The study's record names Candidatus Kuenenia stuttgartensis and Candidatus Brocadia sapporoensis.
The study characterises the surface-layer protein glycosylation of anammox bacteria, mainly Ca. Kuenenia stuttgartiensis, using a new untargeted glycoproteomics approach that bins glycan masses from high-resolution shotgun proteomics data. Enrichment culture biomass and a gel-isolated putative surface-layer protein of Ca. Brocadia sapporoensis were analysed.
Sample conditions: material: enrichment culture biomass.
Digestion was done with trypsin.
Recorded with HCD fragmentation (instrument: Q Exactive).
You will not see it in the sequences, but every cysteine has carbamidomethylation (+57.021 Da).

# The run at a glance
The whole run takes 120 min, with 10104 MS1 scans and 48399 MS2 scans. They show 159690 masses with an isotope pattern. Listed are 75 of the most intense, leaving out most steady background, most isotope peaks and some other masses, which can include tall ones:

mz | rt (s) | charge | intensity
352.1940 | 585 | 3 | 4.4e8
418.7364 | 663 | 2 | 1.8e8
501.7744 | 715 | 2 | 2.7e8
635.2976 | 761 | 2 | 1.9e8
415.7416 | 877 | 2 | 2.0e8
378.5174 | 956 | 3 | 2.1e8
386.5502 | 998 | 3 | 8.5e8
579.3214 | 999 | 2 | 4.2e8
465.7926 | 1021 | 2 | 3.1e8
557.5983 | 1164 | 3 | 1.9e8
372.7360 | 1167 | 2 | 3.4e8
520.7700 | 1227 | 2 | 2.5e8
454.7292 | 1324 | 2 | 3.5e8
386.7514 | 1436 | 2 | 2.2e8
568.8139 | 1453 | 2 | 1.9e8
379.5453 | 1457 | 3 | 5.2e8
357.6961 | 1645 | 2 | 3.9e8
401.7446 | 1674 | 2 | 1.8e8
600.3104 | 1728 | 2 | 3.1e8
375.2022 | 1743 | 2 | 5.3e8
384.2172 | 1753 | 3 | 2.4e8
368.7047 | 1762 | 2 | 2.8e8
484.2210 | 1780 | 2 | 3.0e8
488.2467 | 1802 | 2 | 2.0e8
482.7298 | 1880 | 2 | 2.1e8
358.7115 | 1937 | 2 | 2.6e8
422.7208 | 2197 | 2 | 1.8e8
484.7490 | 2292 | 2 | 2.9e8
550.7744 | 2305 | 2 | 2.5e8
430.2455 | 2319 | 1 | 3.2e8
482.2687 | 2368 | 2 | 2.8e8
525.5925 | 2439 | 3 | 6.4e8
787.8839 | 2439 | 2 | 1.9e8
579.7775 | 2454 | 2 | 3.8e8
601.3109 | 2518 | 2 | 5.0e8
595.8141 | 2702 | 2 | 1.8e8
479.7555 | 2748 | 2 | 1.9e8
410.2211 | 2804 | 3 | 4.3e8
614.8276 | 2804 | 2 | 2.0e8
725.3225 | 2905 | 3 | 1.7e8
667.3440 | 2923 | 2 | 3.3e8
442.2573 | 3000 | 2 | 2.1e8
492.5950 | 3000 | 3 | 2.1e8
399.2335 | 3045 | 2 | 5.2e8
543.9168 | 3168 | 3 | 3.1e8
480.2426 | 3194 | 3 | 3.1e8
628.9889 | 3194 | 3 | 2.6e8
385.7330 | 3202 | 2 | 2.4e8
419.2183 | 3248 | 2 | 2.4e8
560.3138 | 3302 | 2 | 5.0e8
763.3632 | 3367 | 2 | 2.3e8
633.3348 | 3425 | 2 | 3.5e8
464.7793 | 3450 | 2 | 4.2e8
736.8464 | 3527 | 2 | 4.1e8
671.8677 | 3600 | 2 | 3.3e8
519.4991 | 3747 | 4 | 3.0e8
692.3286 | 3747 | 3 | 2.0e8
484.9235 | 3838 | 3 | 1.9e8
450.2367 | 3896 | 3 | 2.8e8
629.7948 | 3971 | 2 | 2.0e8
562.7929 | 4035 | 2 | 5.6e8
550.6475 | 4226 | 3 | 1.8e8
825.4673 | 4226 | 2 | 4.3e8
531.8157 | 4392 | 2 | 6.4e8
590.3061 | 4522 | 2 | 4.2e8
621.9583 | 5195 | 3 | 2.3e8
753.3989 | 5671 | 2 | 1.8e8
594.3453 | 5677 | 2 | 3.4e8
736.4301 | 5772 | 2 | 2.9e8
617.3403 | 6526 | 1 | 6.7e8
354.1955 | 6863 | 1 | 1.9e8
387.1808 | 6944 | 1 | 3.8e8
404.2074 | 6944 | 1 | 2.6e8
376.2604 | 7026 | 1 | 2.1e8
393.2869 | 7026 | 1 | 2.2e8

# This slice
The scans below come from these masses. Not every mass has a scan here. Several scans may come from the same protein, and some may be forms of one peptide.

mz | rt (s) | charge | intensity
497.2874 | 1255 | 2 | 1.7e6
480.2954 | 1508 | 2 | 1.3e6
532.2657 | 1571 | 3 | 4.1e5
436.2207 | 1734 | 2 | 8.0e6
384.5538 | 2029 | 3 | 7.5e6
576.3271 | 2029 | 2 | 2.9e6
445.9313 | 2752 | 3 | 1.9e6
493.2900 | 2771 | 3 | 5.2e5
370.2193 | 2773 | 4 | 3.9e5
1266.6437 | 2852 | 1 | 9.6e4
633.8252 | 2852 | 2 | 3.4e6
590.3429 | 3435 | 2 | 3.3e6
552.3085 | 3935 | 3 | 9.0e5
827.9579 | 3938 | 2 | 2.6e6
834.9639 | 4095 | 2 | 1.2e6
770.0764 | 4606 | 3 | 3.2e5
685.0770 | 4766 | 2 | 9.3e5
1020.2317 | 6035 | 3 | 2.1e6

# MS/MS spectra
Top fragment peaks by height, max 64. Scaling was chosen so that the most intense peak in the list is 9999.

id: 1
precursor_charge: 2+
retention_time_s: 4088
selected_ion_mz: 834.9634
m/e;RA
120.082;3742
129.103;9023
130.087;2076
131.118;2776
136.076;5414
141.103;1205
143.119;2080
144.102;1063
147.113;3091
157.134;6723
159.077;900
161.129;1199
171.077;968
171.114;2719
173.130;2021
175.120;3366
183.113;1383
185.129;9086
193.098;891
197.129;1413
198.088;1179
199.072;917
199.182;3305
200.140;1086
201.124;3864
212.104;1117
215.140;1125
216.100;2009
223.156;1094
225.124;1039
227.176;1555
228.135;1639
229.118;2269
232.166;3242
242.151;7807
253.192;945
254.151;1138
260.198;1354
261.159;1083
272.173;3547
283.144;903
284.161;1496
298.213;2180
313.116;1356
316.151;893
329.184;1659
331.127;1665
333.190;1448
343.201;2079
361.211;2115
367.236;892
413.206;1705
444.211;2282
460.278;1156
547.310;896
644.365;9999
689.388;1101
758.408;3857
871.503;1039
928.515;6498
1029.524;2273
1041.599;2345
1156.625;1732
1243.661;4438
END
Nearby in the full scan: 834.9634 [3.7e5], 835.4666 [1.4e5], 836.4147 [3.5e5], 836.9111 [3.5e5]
Suggested sequence: AIIQSDIGLNPSVE(+14.02)AK [0.60]; or AIIQSDIGLNPSVEAK(+14.02) [0.15]
The doubt is over which residue is modified.
Protein: Ribosome-recycling factor (rrf, Q1Q2J2, Kuenenia stuttgartiensis), if the peptide is right
Ions assigned for the leading candidate:
644.365 y6
185.129 b2
129.103 y1-H2O
157.134 a2
928.515 y9
1243.661 y12
201.124 y2-NH3
758.408 y7
147.113 y1
1041.599 y10
444.211 IQSD internal
298.213 b3
361.211 y3
343.201 y3-H2O
130.087 y1-NH3
1156.625 y11
331.127 QSD internal
329.184 IQS internal
284.161 PSV internal
313.116 QSD-H2O internal
460.278 y4
200.140 y2-H2O
547.310 y5
316.151 SDI internal

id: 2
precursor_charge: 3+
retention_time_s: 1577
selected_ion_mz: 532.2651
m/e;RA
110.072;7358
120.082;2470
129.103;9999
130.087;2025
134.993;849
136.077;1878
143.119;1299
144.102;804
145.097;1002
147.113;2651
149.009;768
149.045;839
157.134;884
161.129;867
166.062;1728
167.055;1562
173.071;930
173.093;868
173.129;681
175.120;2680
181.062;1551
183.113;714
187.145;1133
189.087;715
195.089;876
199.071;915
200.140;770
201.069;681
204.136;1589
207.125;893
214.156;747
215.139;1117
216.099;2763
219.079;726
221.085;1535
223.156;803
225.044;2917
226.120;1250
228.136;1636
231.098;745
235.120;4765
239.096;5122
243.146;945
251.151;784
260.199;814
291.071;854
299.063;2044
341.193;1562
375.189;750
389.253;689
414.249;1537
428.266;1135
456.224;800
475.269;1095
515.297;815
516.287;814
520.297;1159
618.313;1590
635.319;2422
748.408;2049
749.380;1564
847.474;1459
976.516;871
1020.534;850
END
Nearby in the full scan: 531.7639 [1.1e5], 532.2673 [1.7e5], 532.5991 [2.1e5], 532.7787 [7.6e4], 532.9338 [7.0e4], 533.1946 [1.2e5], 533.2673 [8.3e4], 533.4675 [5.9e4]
Suggested sequence: SQTSNTEVLDMNKK [0.99]
Protein: NADH:ubiquinone oxidoreductase, membrane subunit M (nuoM, Q1Q769, Kuenenia stuttgartiensis)
Ions assigned:
129.103 y1-H2O
216.099 b2
147.113 y1
635.319 y5
748.408 y6
130.087 y1-NH3
847.474 y7
520.297 y4
199.071 b2-NH3
976.516 y8
389.253 y3

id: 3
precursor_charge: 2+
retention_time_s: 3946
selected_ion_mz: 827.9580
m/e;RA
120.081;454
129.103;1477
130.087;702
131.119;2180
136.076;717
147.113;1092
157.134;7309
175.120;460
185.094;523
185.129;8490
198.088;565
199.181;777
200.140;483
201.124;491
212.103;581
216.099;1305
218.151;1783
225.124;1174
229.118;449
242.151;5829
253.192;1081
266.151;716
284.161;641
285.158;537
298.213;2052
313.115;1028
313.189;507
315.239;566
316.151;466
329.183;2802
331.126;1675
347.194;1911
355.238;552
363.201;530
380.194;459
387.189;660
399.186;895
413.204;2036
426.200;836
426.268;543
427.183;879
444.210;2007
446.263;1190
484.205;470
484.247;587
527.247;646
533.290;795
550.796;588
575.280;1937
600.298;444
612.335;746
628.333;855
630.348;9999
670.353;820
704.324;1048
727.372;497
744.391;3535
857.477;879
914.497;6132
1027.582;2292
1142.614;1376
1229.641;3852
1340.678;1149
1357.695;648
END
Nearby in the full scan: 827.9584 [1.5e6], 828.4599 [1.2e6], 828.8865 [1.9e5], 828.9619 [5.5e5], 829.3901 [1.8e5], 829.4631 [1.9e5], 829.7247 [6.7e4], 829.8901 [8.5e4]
Suggested sequence: AIIQSDIGLNPSVEAK [0.99]
Protein: Ribosome-recycling factor (rrf, Q1Q2J2, Kuenenia stuttgartiensis)
Ions assigned:
630.348 y6
185.129 b2
157.134 a2
914.497 y9
242.151 IQ internal
1229.641 y12
744.391 y7
329.183 y3-H2O
1027.582 y10
298.213 b3
413.204 PSVE internal
444.210 IQSD internal
347.194 y3
218.151 y2
331.126 QSD internal
129.103 y1-H2O
1142.614 y11
216.099 QS internal
446.263 y4
1340.678 y13-NH3
147.113 y1
313.115 QSD-H2O internal
857.477 y8
628.333 b6
670.353 y13-H2O++
533.290 y5
612.335 y6-H2O
266.151 PSV-H2O internal
130.087 y1-NH3
387.189 SVEA internal
1357.695 y13
284.161 PSV internal
212.103 NP internal
198.088 QS-H2O internal
355.238 IIQ internal
285.158 GLN internal
185.094 PS internal
727.372 y7-NH3
201.124 y2-NH3
200.140 y2-H2O
316.151 SDI internal
229.118 DI internal

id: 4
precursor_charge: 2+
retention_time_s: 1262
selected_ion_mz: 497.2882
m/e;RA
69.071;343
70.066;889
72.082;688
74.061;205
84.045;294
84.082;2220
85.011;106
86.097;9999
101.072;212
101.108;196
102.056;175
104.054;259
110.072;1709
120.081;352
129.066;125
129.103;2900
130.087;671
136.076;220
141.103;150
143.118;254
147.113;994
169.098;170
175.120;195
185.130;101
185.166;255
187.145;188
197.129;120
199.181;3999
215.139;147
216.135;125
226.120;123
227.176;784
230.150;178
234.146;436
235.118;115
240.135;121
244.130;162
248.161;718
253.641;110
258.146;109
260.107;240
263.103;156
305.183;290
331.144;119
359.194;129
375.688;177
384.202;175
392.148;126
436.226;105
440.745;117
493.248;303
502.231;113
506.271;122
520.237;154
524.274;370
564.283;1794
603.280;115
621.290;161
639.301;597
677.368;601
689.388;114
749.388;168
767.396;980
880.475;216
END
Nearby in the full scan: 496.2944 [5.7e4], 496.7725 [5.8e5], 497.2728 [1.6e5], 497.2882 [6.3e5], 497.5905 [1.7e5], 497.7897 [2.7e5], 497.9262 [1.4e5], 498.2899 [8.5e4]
Suggested sequence: IIKDFETK [0.99]
Protein: Ribosome-recycling factor (rrf, Q1Q2J2, Kuenenia stuttgartiensis)
Ions assigned:
86.097 immonium L/I
199.181 a2
129.103 y1-H2O
84.082 immonium K-NH3
147.113 y1
767.396 y6
227.176 b2
248.161 y2
130.087 y1-NH3
639.301 y5
524.274 y4
120.081 immonium F
84.045 immonium E-H2O
880.475 y7
74.061 immonium T
101.108 immonium K
230.150 y2-H2O
375.688 y6-NH3++
102.056 immonium E
384.202 y6++
749.388 y6-H2O
244.130 KD internal
621.290 y5-H2O
263.103 DF internal
359.194 y3-H2O
392.148 DFE internal
216.135 KD-CO internal
440.745 y7++

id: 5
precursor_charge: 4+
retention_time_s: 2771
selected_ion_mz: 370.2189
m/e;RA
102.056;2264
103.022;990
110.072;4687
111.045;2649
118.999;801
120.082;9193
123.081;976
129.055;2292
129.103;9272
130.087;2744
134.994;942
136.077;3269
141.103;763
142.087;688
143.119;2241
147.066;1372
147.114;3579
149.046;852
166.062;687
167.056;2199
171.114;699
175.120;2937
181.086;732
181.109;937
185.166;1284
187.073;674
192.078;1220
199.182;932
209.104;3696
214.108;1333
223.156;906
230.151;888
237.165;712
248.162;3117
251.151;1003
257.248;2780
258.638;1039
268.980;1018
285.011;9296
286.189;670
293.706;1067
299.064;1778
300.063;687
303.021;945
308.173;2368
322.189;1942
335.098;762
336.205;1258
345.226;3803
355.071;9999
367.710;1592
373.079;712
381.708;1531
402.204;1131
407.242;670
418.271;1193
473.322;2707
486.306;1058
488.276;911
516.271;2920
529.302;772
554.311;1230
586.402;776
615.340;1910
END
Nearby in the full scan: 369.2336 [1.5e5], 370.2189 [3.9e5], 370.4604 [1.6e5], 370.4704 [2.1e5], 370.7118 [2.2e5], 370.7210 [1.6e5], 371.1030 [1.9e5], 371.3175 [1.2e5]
Suggested sequence: VIAHLQDDLKGIR [0.90]
Protein: Ribosome-recycling factor (rrf, Q1Q2J2, Kuenenia stuttgartiensis)
Ions assigned:
110.072 immonium H
345.226 y3
175.120 y1
473.322 y4
185.166 a2
293.706 y5++
586.402 y5
529.302 y9++
237.165 y4++
Apparently also in the isolation window: AHLGHVFLGEGLTK, charge 4, m/z 370.46; its peaks: y1 147.114, b2 209.104, y2 248.162, b3 322.189, y4 418.271, b5 516.271, b6 615.340

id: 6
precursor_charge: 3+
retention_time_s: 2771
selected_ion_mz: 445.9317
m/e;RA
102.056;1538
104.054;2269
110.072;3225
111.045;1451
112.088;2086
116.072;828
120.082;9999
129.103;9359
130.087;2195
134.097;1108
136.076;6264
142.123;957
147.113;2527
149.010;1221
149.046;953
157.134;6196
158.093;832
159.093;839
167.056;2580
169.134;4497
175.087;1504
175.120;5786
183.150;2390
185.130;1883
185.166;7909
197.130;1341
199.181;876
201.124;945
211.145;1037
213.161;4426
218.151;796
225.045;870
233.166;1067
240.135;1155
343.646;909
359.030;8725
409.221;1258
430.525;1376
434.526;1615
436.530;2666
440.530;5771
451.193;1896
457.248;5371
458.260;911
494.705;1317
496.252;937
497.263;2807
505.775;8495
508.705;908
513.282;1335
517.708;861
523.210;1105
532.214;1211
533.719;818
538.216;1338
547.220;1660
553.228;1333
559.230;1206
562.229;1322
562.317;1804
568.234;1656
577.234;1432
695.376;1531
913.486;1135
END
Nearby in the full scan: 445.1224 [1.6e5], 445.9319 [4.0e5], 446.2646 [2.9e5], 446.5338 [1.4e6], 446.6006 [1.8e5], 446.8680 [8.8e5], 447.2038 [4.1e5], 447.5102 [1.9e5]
Suggested sequence: IVIPPLNEERR [0.90]
Protein: Ribosome-recycling factor (rrf, Q1Q2J2, Kuenenia stuttgartiensis)
Ions assigned:
505.775 y8++
185.166 a2
175.120 y1
457.248 y7++
213.161 b2
497.263 y8-NH3++
112.088 immonium R-NH3
562.317 y9++
102.056 immonium E
913.486 y7
158.093 y1-NH3

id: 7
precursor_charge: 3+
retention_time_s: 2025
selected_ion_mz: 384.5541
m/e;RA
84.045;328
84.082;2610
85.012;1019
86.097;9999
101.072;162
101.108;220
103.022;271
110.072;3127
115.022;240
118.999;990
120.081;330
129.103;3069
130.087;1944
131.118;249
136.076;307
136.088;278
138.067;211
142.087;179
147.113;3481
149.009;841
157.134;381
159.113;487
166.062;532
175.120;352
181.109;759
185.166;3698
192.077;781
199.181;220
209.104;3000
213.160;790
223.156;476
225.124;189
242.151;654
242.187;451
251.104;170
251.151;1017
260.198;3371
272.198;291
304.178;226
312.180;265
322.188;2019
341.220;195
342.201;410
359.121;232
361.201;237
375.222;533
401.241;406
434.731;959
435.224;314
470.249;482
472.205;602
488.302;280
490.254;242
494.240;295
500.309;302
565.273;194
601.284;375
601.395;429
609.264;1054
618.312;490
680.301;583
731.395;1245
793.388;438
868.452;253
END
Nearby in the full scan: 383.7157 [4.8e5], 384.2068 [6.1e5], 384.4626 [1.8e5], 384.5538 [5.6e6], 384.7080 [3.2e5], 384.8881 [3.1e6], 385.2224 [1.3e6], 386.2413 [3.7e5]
Suggested sequence: VIAHLQDDLK [0.99]
Protein: Ribosome-recycling factor (rrf, Q1Q2J2, Kuenenia stuttgartiensis)
Ions assigned:
86.097 immonium L/I
185.166 a2
147.113 y1
260.198 y2
110.072 immonium H
129.103 y1-H2O
209.104 AH internal
84.082 immonium K-NH3
322.188 IAH internal
130.087 y1-NH3
731.395 y6
251.151 HL internal
434.731 y7++
213.160 b2
181.109 AH-CO internal
242.151 LQ internal
472.205 LQDD internal
375.222 y3
618.312 y5
470.249 y8++
223.156 HL-CO internal
242.187 y2-H2O
601.284 y5-NH3
84.045 immonium Q-NH3
494.240 HLQD internal
868.452 y7
490.254 y4
359.121 QDD internal
101.108 immonium K
101.072 immonium Q

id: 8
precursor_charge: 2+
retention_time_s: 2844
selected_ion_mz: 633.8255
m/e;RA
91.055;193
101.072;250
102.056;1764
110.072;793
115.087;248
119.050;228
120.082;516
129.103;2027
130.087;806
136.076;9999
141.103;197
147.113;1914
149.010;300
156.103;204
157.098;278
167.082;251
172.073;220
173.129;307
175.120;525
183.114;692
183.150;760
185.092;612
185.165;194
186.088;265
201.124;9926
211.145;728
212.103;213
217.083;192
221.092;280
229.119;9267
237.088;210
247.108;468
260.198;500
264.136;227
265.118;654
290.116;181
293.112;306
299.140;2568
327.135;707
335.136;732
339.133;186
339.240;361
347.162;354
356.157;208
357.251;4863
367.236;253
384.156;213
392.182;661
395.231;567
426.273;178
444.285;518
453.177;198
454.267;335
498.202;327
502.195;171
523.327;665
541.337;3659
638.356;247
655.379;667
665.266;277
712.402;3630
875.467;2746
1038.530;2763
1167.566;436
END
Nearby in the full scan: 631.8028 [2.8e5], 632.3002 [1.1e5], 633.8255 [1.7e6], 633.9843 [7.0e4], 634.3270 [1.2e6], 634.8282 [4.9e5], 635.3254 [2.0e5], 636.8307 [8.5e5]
Suggested sequence: VEYYGNPSPLK [0.99]
Protein: Ribosome-recycling factor (rrf, Q1Q2J2, Kuenenia stuttgartiensis)
Ions assigned:
136.076 immonium Y
201.124 a2
229.119 b2
357.251 y3
541.337 y5
712.402 y7
1038.530 y9
875.467 y8
299.140 YY-CO internal
129.103 y1-H2O
147.113 y1
102.056 immonium E
130.087 y1-NH3
183.150 PL-CO internal
335.136 YGN internal
211.145 PL internal
327.135 YY internal
655.379 y6
523.327 y5-H2O
392.182 b3
265.118 EY-CO internal
185.092 PS internal
395.231 PSPL internal
444.285 y4
260.198 y2
1167.566 y10
339.240 y3-H2O
498.202 YYGN internal
293.112 EY internal
221.092 YG internal
157.098 PS-CO internal
167.082 PS-H2O internal
638.356 y6-NH3
172.073 GN internal
212.103 NP internal
384.156 YYG internal
356.157 GNPS internal
426.273 y4-H2O

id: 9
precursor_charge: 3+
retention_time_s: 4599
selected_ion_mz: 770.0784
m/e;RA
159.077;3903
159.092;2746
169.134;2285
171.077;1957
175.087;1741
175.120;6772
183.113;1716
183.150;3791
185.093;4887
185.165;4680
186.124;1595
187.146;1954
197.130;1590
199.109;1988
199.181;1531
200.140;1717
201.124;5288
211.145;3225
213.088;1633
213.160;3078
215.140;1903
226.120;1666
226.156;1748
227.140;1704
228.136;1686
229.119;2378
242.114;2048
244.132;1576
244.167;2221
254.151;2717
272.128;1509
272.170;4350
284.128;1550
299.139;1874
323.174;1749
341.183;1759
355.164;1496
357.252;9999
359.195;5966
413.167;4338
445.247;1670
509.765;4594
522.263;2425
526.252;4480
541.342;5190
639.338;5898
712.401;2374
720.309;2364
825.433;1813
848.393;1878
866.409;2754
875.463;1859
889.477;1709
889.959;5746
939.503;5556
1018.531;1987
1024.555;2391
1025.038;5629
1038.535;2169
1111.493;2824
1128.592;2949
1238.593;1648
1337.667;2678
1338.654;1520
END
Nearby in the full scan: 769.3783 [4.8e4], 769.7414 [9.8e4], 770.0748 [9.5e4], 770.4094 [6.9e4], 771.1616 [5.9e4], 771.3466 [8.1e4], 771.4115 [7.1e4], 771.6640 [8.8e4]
Suggested sequence: ASTGLVENIRVEYYGNPSPLK as its M+1 isotope [0.98]
Protein: Ribosome-recycling factor (rrf, Q1Q2J2, Kuenenia stuttgartiensis)
Ions assigned:
357.252 y3
359.195 STGL internal
889.959 y15++
939.503 y16++
541.342 y5
159.077 b2
1024.555 y18++
712.401 y7
1038.535 y9
242.114 b3-H2O
299.139 b4-H2O
875.463 y8
825.433 y14++

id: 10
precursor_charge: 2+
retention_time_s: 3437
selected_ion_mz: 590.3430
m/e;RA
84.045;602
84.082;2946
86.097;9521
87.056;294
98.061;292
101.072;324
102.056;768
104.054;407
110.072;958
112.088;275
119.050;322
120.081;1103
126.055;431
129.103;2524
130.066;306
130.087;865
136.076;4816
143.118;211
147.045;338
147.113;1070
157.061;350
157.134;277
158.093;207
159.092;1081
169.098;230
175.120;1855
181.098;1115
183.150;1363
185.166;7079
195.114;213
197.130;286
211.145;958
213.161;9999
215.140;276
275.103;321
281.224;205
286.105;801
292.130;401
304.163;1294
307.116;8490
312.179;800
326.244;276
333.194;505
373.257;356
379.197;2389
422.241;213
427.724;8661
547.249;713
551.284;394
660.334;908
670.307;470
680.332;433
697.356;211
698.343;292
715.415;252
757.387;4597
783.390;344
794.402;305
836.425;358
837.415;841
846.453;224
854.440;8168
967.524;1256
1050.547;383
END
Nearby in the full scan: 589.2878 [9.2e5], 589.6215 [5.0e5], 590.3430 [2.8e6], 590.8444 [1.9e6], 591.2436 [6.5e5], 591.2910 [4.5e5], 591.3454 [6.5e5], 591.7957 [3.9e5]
Relative to scan 6, this peptide measures about 156.10 Da lighter. Shared peaks include scan 6's b2 and y1. Moved by the same mass, divided by the ion's charge: that scan's y7 to 757.387 (y6 here), y7++ to 379.197 (y6++ here), y8++ to 427.724 (y7++ here).
Suggested sequence: IVIPPLNEER [0.99]
Protein: Ribosome-recycling factor (rrf, Q1Q2J2, Kuenenia stuttgartiensis)
Ions assigned:
213.161 b2
86.097 immonium L/I
427.724 y7++
854.440 y7
185.166 a2
757.387 y6
379.197 y6++
175.120 y1
183.150 IP-CO internal
304.163 y2
967.524 y8
211.145 IP internal
660.334 y5
837.415 y7-NH3
102.056 immonium E
547.249 y4
84.045 immonium E-H2O
680.332 PPLNEE internal
551.284 PPLNE internal
836.425 y7-H2O
87.056 immonium N
326.244 b3
112.088 immonium R-NH3
422.241 PPLN internal
195.114 PP internal
158.093 y1-NH3

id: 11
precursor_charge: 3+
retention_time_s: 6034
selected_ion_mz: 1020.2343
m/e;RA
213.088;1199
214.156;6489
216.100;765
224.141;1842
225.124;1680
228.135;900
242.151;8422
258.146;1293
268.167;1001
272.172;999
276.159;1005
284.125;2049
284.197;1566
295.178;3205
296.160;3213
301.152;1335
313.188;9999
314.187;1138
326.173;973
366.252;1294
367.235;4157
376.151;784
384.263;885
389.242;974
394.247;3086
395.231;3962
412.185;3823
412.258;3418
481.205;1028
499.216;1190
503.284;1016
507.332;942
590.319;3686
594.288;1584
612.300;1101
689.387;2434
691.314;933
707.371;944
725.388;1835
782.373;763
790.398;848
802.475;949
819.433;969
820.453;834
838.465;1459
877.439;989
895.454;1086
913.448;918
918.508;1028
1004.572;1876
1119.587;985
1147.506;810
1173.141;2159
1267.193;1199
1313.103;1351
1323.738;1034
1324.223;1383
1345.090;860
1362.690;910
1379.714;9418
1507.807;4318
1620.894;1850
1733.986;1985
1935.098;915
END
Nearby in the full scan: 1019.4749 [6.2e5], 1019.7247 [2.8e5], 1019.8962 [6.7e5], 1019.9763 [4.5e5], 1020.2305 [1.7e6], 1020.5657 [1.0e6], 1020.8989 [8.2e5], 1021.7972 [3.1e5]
Suggested sequence: QLAVISTPDAQSILIKPYDTTIVSNIEK as its M+1 isotope [0.99]
Protein: Ribosome-recycling factor (rrf, Q1Q2J2, Kuenenia stuttgartiensis)
Ions assigned:
313.188 b3
1379.714 y12
242.151 b2
214.156 a2
1507.807 y13
395.231 b4-NH3
412.185 PDAQ internal
590.319 y5
412.258 b4
296.160 b3-NH3
295.178 b3-H2O
394.247 b4-H2O
689.387 y6
1173.141 y21++
284.125 PDA internal
1733.986 y15
1004.572 y9
1620.894 y14
224.141 b2-H2O
225.124 b2-NH3
284.197 LAV internal
301.152 VSN internal
258.146 y2-H2O
213.088 PD internal
1267.193 y23++
499.216 PDAQS internal
612.300 PDAQSI internal
1323.738 y24++
503.284 y4
276.159 y2
1119.587 y10
389.242 y3
802.475 y7
507.332 b5-H2O
1362.690 y12-NH3
228.135 NI internal
384.263 a4
376.151 PYD internal
216.100 QS internal

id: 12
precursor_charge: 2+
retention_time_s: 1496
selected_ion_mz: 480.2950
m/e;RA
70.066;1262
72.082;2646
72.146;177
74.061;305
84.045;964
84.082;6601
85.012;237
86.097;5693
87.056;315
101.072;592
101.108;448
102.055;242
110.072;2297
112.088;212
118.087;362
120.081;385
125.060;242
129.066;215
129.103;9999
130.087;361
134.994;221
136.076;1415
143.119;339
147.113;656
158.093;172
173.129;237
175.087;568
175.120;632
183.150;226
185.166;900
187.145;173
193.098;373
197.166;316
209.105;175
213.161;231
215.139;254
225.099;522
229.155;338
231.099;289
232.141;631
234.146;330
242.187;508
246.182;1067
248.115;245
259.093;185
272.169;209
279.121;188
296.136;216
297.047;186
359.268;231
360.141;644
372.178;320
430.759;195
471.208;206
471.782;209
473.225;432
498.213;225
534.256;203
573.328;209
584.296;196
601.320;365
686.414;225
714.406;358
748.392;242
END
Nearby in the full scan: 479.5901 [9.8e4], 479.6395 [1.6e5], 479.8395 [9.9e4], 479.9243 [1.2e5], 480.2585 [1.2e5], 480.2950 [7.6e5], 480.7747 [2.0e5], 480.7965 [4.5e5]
Suggested sequence: no confident match

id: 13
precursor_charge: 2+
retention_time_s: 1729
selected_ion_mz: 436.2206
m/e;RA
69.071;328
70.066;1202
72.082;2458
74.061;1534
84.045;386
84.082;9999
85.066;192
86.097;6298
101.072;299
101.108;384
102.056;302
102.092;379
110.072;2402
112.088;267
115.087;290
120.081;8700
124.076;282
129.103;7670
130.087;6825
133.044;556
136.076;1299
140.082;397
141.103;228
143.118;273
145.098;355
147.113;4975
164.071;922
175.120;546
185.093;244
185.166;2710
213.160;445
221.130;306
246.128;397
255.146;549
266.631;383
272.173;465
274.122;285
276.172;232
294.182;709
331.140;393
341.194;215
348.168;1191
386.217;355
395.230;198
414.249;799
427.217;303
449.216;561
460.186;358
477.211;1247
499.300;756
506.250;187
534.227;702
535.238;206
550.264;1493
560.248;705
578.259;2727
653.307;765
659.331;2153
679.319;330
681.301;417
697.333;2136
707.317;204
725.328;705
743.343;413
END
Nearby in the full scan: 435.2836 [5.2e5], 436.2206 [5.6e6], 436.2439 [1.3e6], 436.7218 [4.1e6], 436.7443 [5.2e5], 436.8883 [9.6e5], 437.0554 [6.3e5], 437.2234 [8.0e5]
Suggested sequence: no peptide assigned

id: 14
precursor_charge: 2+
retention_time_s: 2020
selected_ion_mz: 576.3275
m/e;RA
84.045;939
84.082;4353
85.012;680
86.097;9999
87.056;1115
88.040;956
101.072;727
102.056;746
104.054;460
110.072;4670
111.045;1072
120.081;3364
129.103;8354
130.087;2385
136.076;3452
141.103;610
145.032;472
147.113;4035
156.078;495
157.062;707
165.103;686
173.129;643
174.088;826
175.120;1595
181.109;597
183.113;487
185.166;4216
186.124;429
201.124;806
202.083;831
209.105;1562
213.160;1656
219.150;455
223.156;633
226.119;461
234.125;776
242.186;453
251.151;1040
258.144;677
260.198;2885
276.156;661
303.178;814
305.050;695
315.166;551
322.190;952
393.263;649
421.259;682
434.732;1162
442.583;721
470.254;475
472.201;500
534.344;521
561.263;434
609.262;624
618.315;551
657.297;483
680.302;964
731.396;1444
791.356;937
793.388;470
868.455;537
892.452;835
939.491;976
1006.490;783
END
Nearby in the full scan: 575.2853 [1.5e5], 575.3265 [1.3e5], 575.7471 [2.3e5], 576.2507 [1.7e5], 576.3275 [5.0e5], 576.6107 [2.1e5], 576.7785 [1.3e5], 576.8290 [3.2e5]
Same neutral mass as scan 7, in a different charge state and at about the same time. Recurring here: scan 7's b2, y1, y2, y5, y6, y7, y7++ and y8++.
Suggested sequence: VIAHLQDDLK [0.99]
Protein: Ribosome-recycling factor (rrf, Q1Q2J2, Kuenenia stuttgartiensis)
Ions assigned:
86.097 immonium L/I
129.103 y1-H2O
110.072 immonium H
84.082 immonium K-NH3
185.166 a2
147.113 y1
260.198 y2
130.087 y1-NH3
213.160 b2
209.105 AH internal
731.396 y6
434.732 y7++
251.151 HL internal
939.491 y8
88.040 immonium D
322.190 IAH internal
84.045 immonium Q-NH3
892.452 b8
101.072 immonium Q
421.259 b4
393.263 a4
223.156 HL-CO internal
181.109 AH-CO internal
618.315 y5
868.455 y7
534.344 b5
470.254 y8++
242.186 y2-H2O

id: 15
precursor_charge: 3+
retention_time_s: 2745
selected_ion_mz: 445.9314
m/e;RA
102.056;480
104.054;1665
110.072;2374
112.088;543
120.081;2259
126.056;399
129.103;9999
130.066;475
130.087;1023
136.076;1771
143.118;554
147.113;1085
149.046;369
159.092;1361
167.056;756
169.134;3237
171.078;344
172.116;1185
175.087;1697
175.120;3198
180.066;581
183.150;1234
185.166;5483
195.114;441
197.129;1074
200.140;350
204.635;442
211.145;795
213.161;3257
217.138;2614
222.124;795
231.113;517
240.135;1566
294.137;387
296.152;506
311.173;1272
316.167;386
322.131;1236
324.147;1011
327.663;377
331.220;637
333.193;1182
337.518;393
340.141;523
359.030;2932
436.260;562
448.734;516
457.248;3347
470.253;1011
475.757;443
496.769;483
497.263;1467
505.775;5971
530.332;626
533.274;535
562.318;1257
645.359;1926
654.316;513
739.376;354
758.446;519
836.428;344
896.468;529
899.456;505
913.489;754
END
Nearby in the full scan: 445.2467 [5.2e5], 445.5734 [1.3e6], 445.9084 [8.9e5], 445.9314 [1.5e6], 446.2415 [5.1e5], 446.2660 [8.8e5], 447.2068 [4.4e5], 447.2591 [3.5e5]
The same precursor as scan 6 and at about the same time. Recurring here: scan 6's b2, y1, y7, y7++, y8++ and y9++.
Suggested sequence: IVIPPLNEERR [0.99]
Protein: Ribosome-recycling factor (rrf, Q1Q2J2, Kuenenia stuttgartiensis)
Ions assigned:
505.775 y8++
185.166 a2
457.248 y7++
213.161 b2
175.120 y1
497.263 y8-NH3++
562.318 y9++
222.124 y3-NH3++
913.489 y7
331.220 y2
112.088 immonium R-NH3
896.468 y7-NH3
448.734 y7-NH3++
496.769 y8-H2O++
102.056 immonium E
337.518 y8+++
739.376 PLNEER internal

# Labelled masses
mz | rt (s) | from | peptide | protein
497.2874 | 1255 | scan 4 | IIKDFETK | rrf
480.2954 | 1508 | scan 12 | unassigned | -
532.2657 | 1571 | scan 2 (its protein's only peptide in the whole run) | SQTSNTEVLDMNKK | nuoM (rests on one peptide)
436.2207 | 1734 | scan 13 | unassigned | -
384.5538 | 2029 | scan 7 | VIAHLQDDLK | rrf
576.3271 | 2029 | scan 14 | VIAHLQDDLK | rrf
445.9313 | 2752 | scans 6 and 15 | IVIPPLNEERR | rrf
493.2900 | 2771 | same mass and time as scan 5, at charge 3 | VIAHLQDDLKGIR | rrf
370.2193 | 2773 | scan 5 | VIAHLQDDLKGIR | rrf
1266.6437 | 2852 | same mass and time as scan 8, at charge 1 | VEYYGNPSPLK | rrf
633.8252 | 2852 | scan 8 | VEYYGNPSPLK | rrf
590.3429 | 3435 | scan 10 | IVIPPLNEER | rrf
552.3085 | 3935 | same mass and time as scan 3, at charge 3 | AIIQSDIGLNPSVEAK | rrf
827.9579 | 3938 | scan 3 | AIIQSDIGLNPSVEAK | rrf
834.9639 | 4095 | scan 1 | AIIQSDIGLNPSVE(+14.02)AK (uncertain) | rrf, if the peptide is right
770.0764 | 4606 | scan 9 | ASTGLVENIRVEYYGNPSPLK as its M+1 isotope | rrf
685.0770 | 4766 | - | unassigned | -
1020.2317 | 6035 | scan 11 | QLAVISTPDAQSILIKPYDTTIVSNIEK as its M+1 isotope | rrf

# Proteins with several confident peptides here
- Scans 3, 4, 5, 6, 7, 8, 9, 10, 11, 14 and 15: 9 peptides of Ribosome-recycling factor (rrf, Q1Q2J2, Kuenenia stuttgartiensis). These scans cover residues 17-29, 33-97, 101-111 and 164-171 of its 186 residues. Scan 1 may belong here too.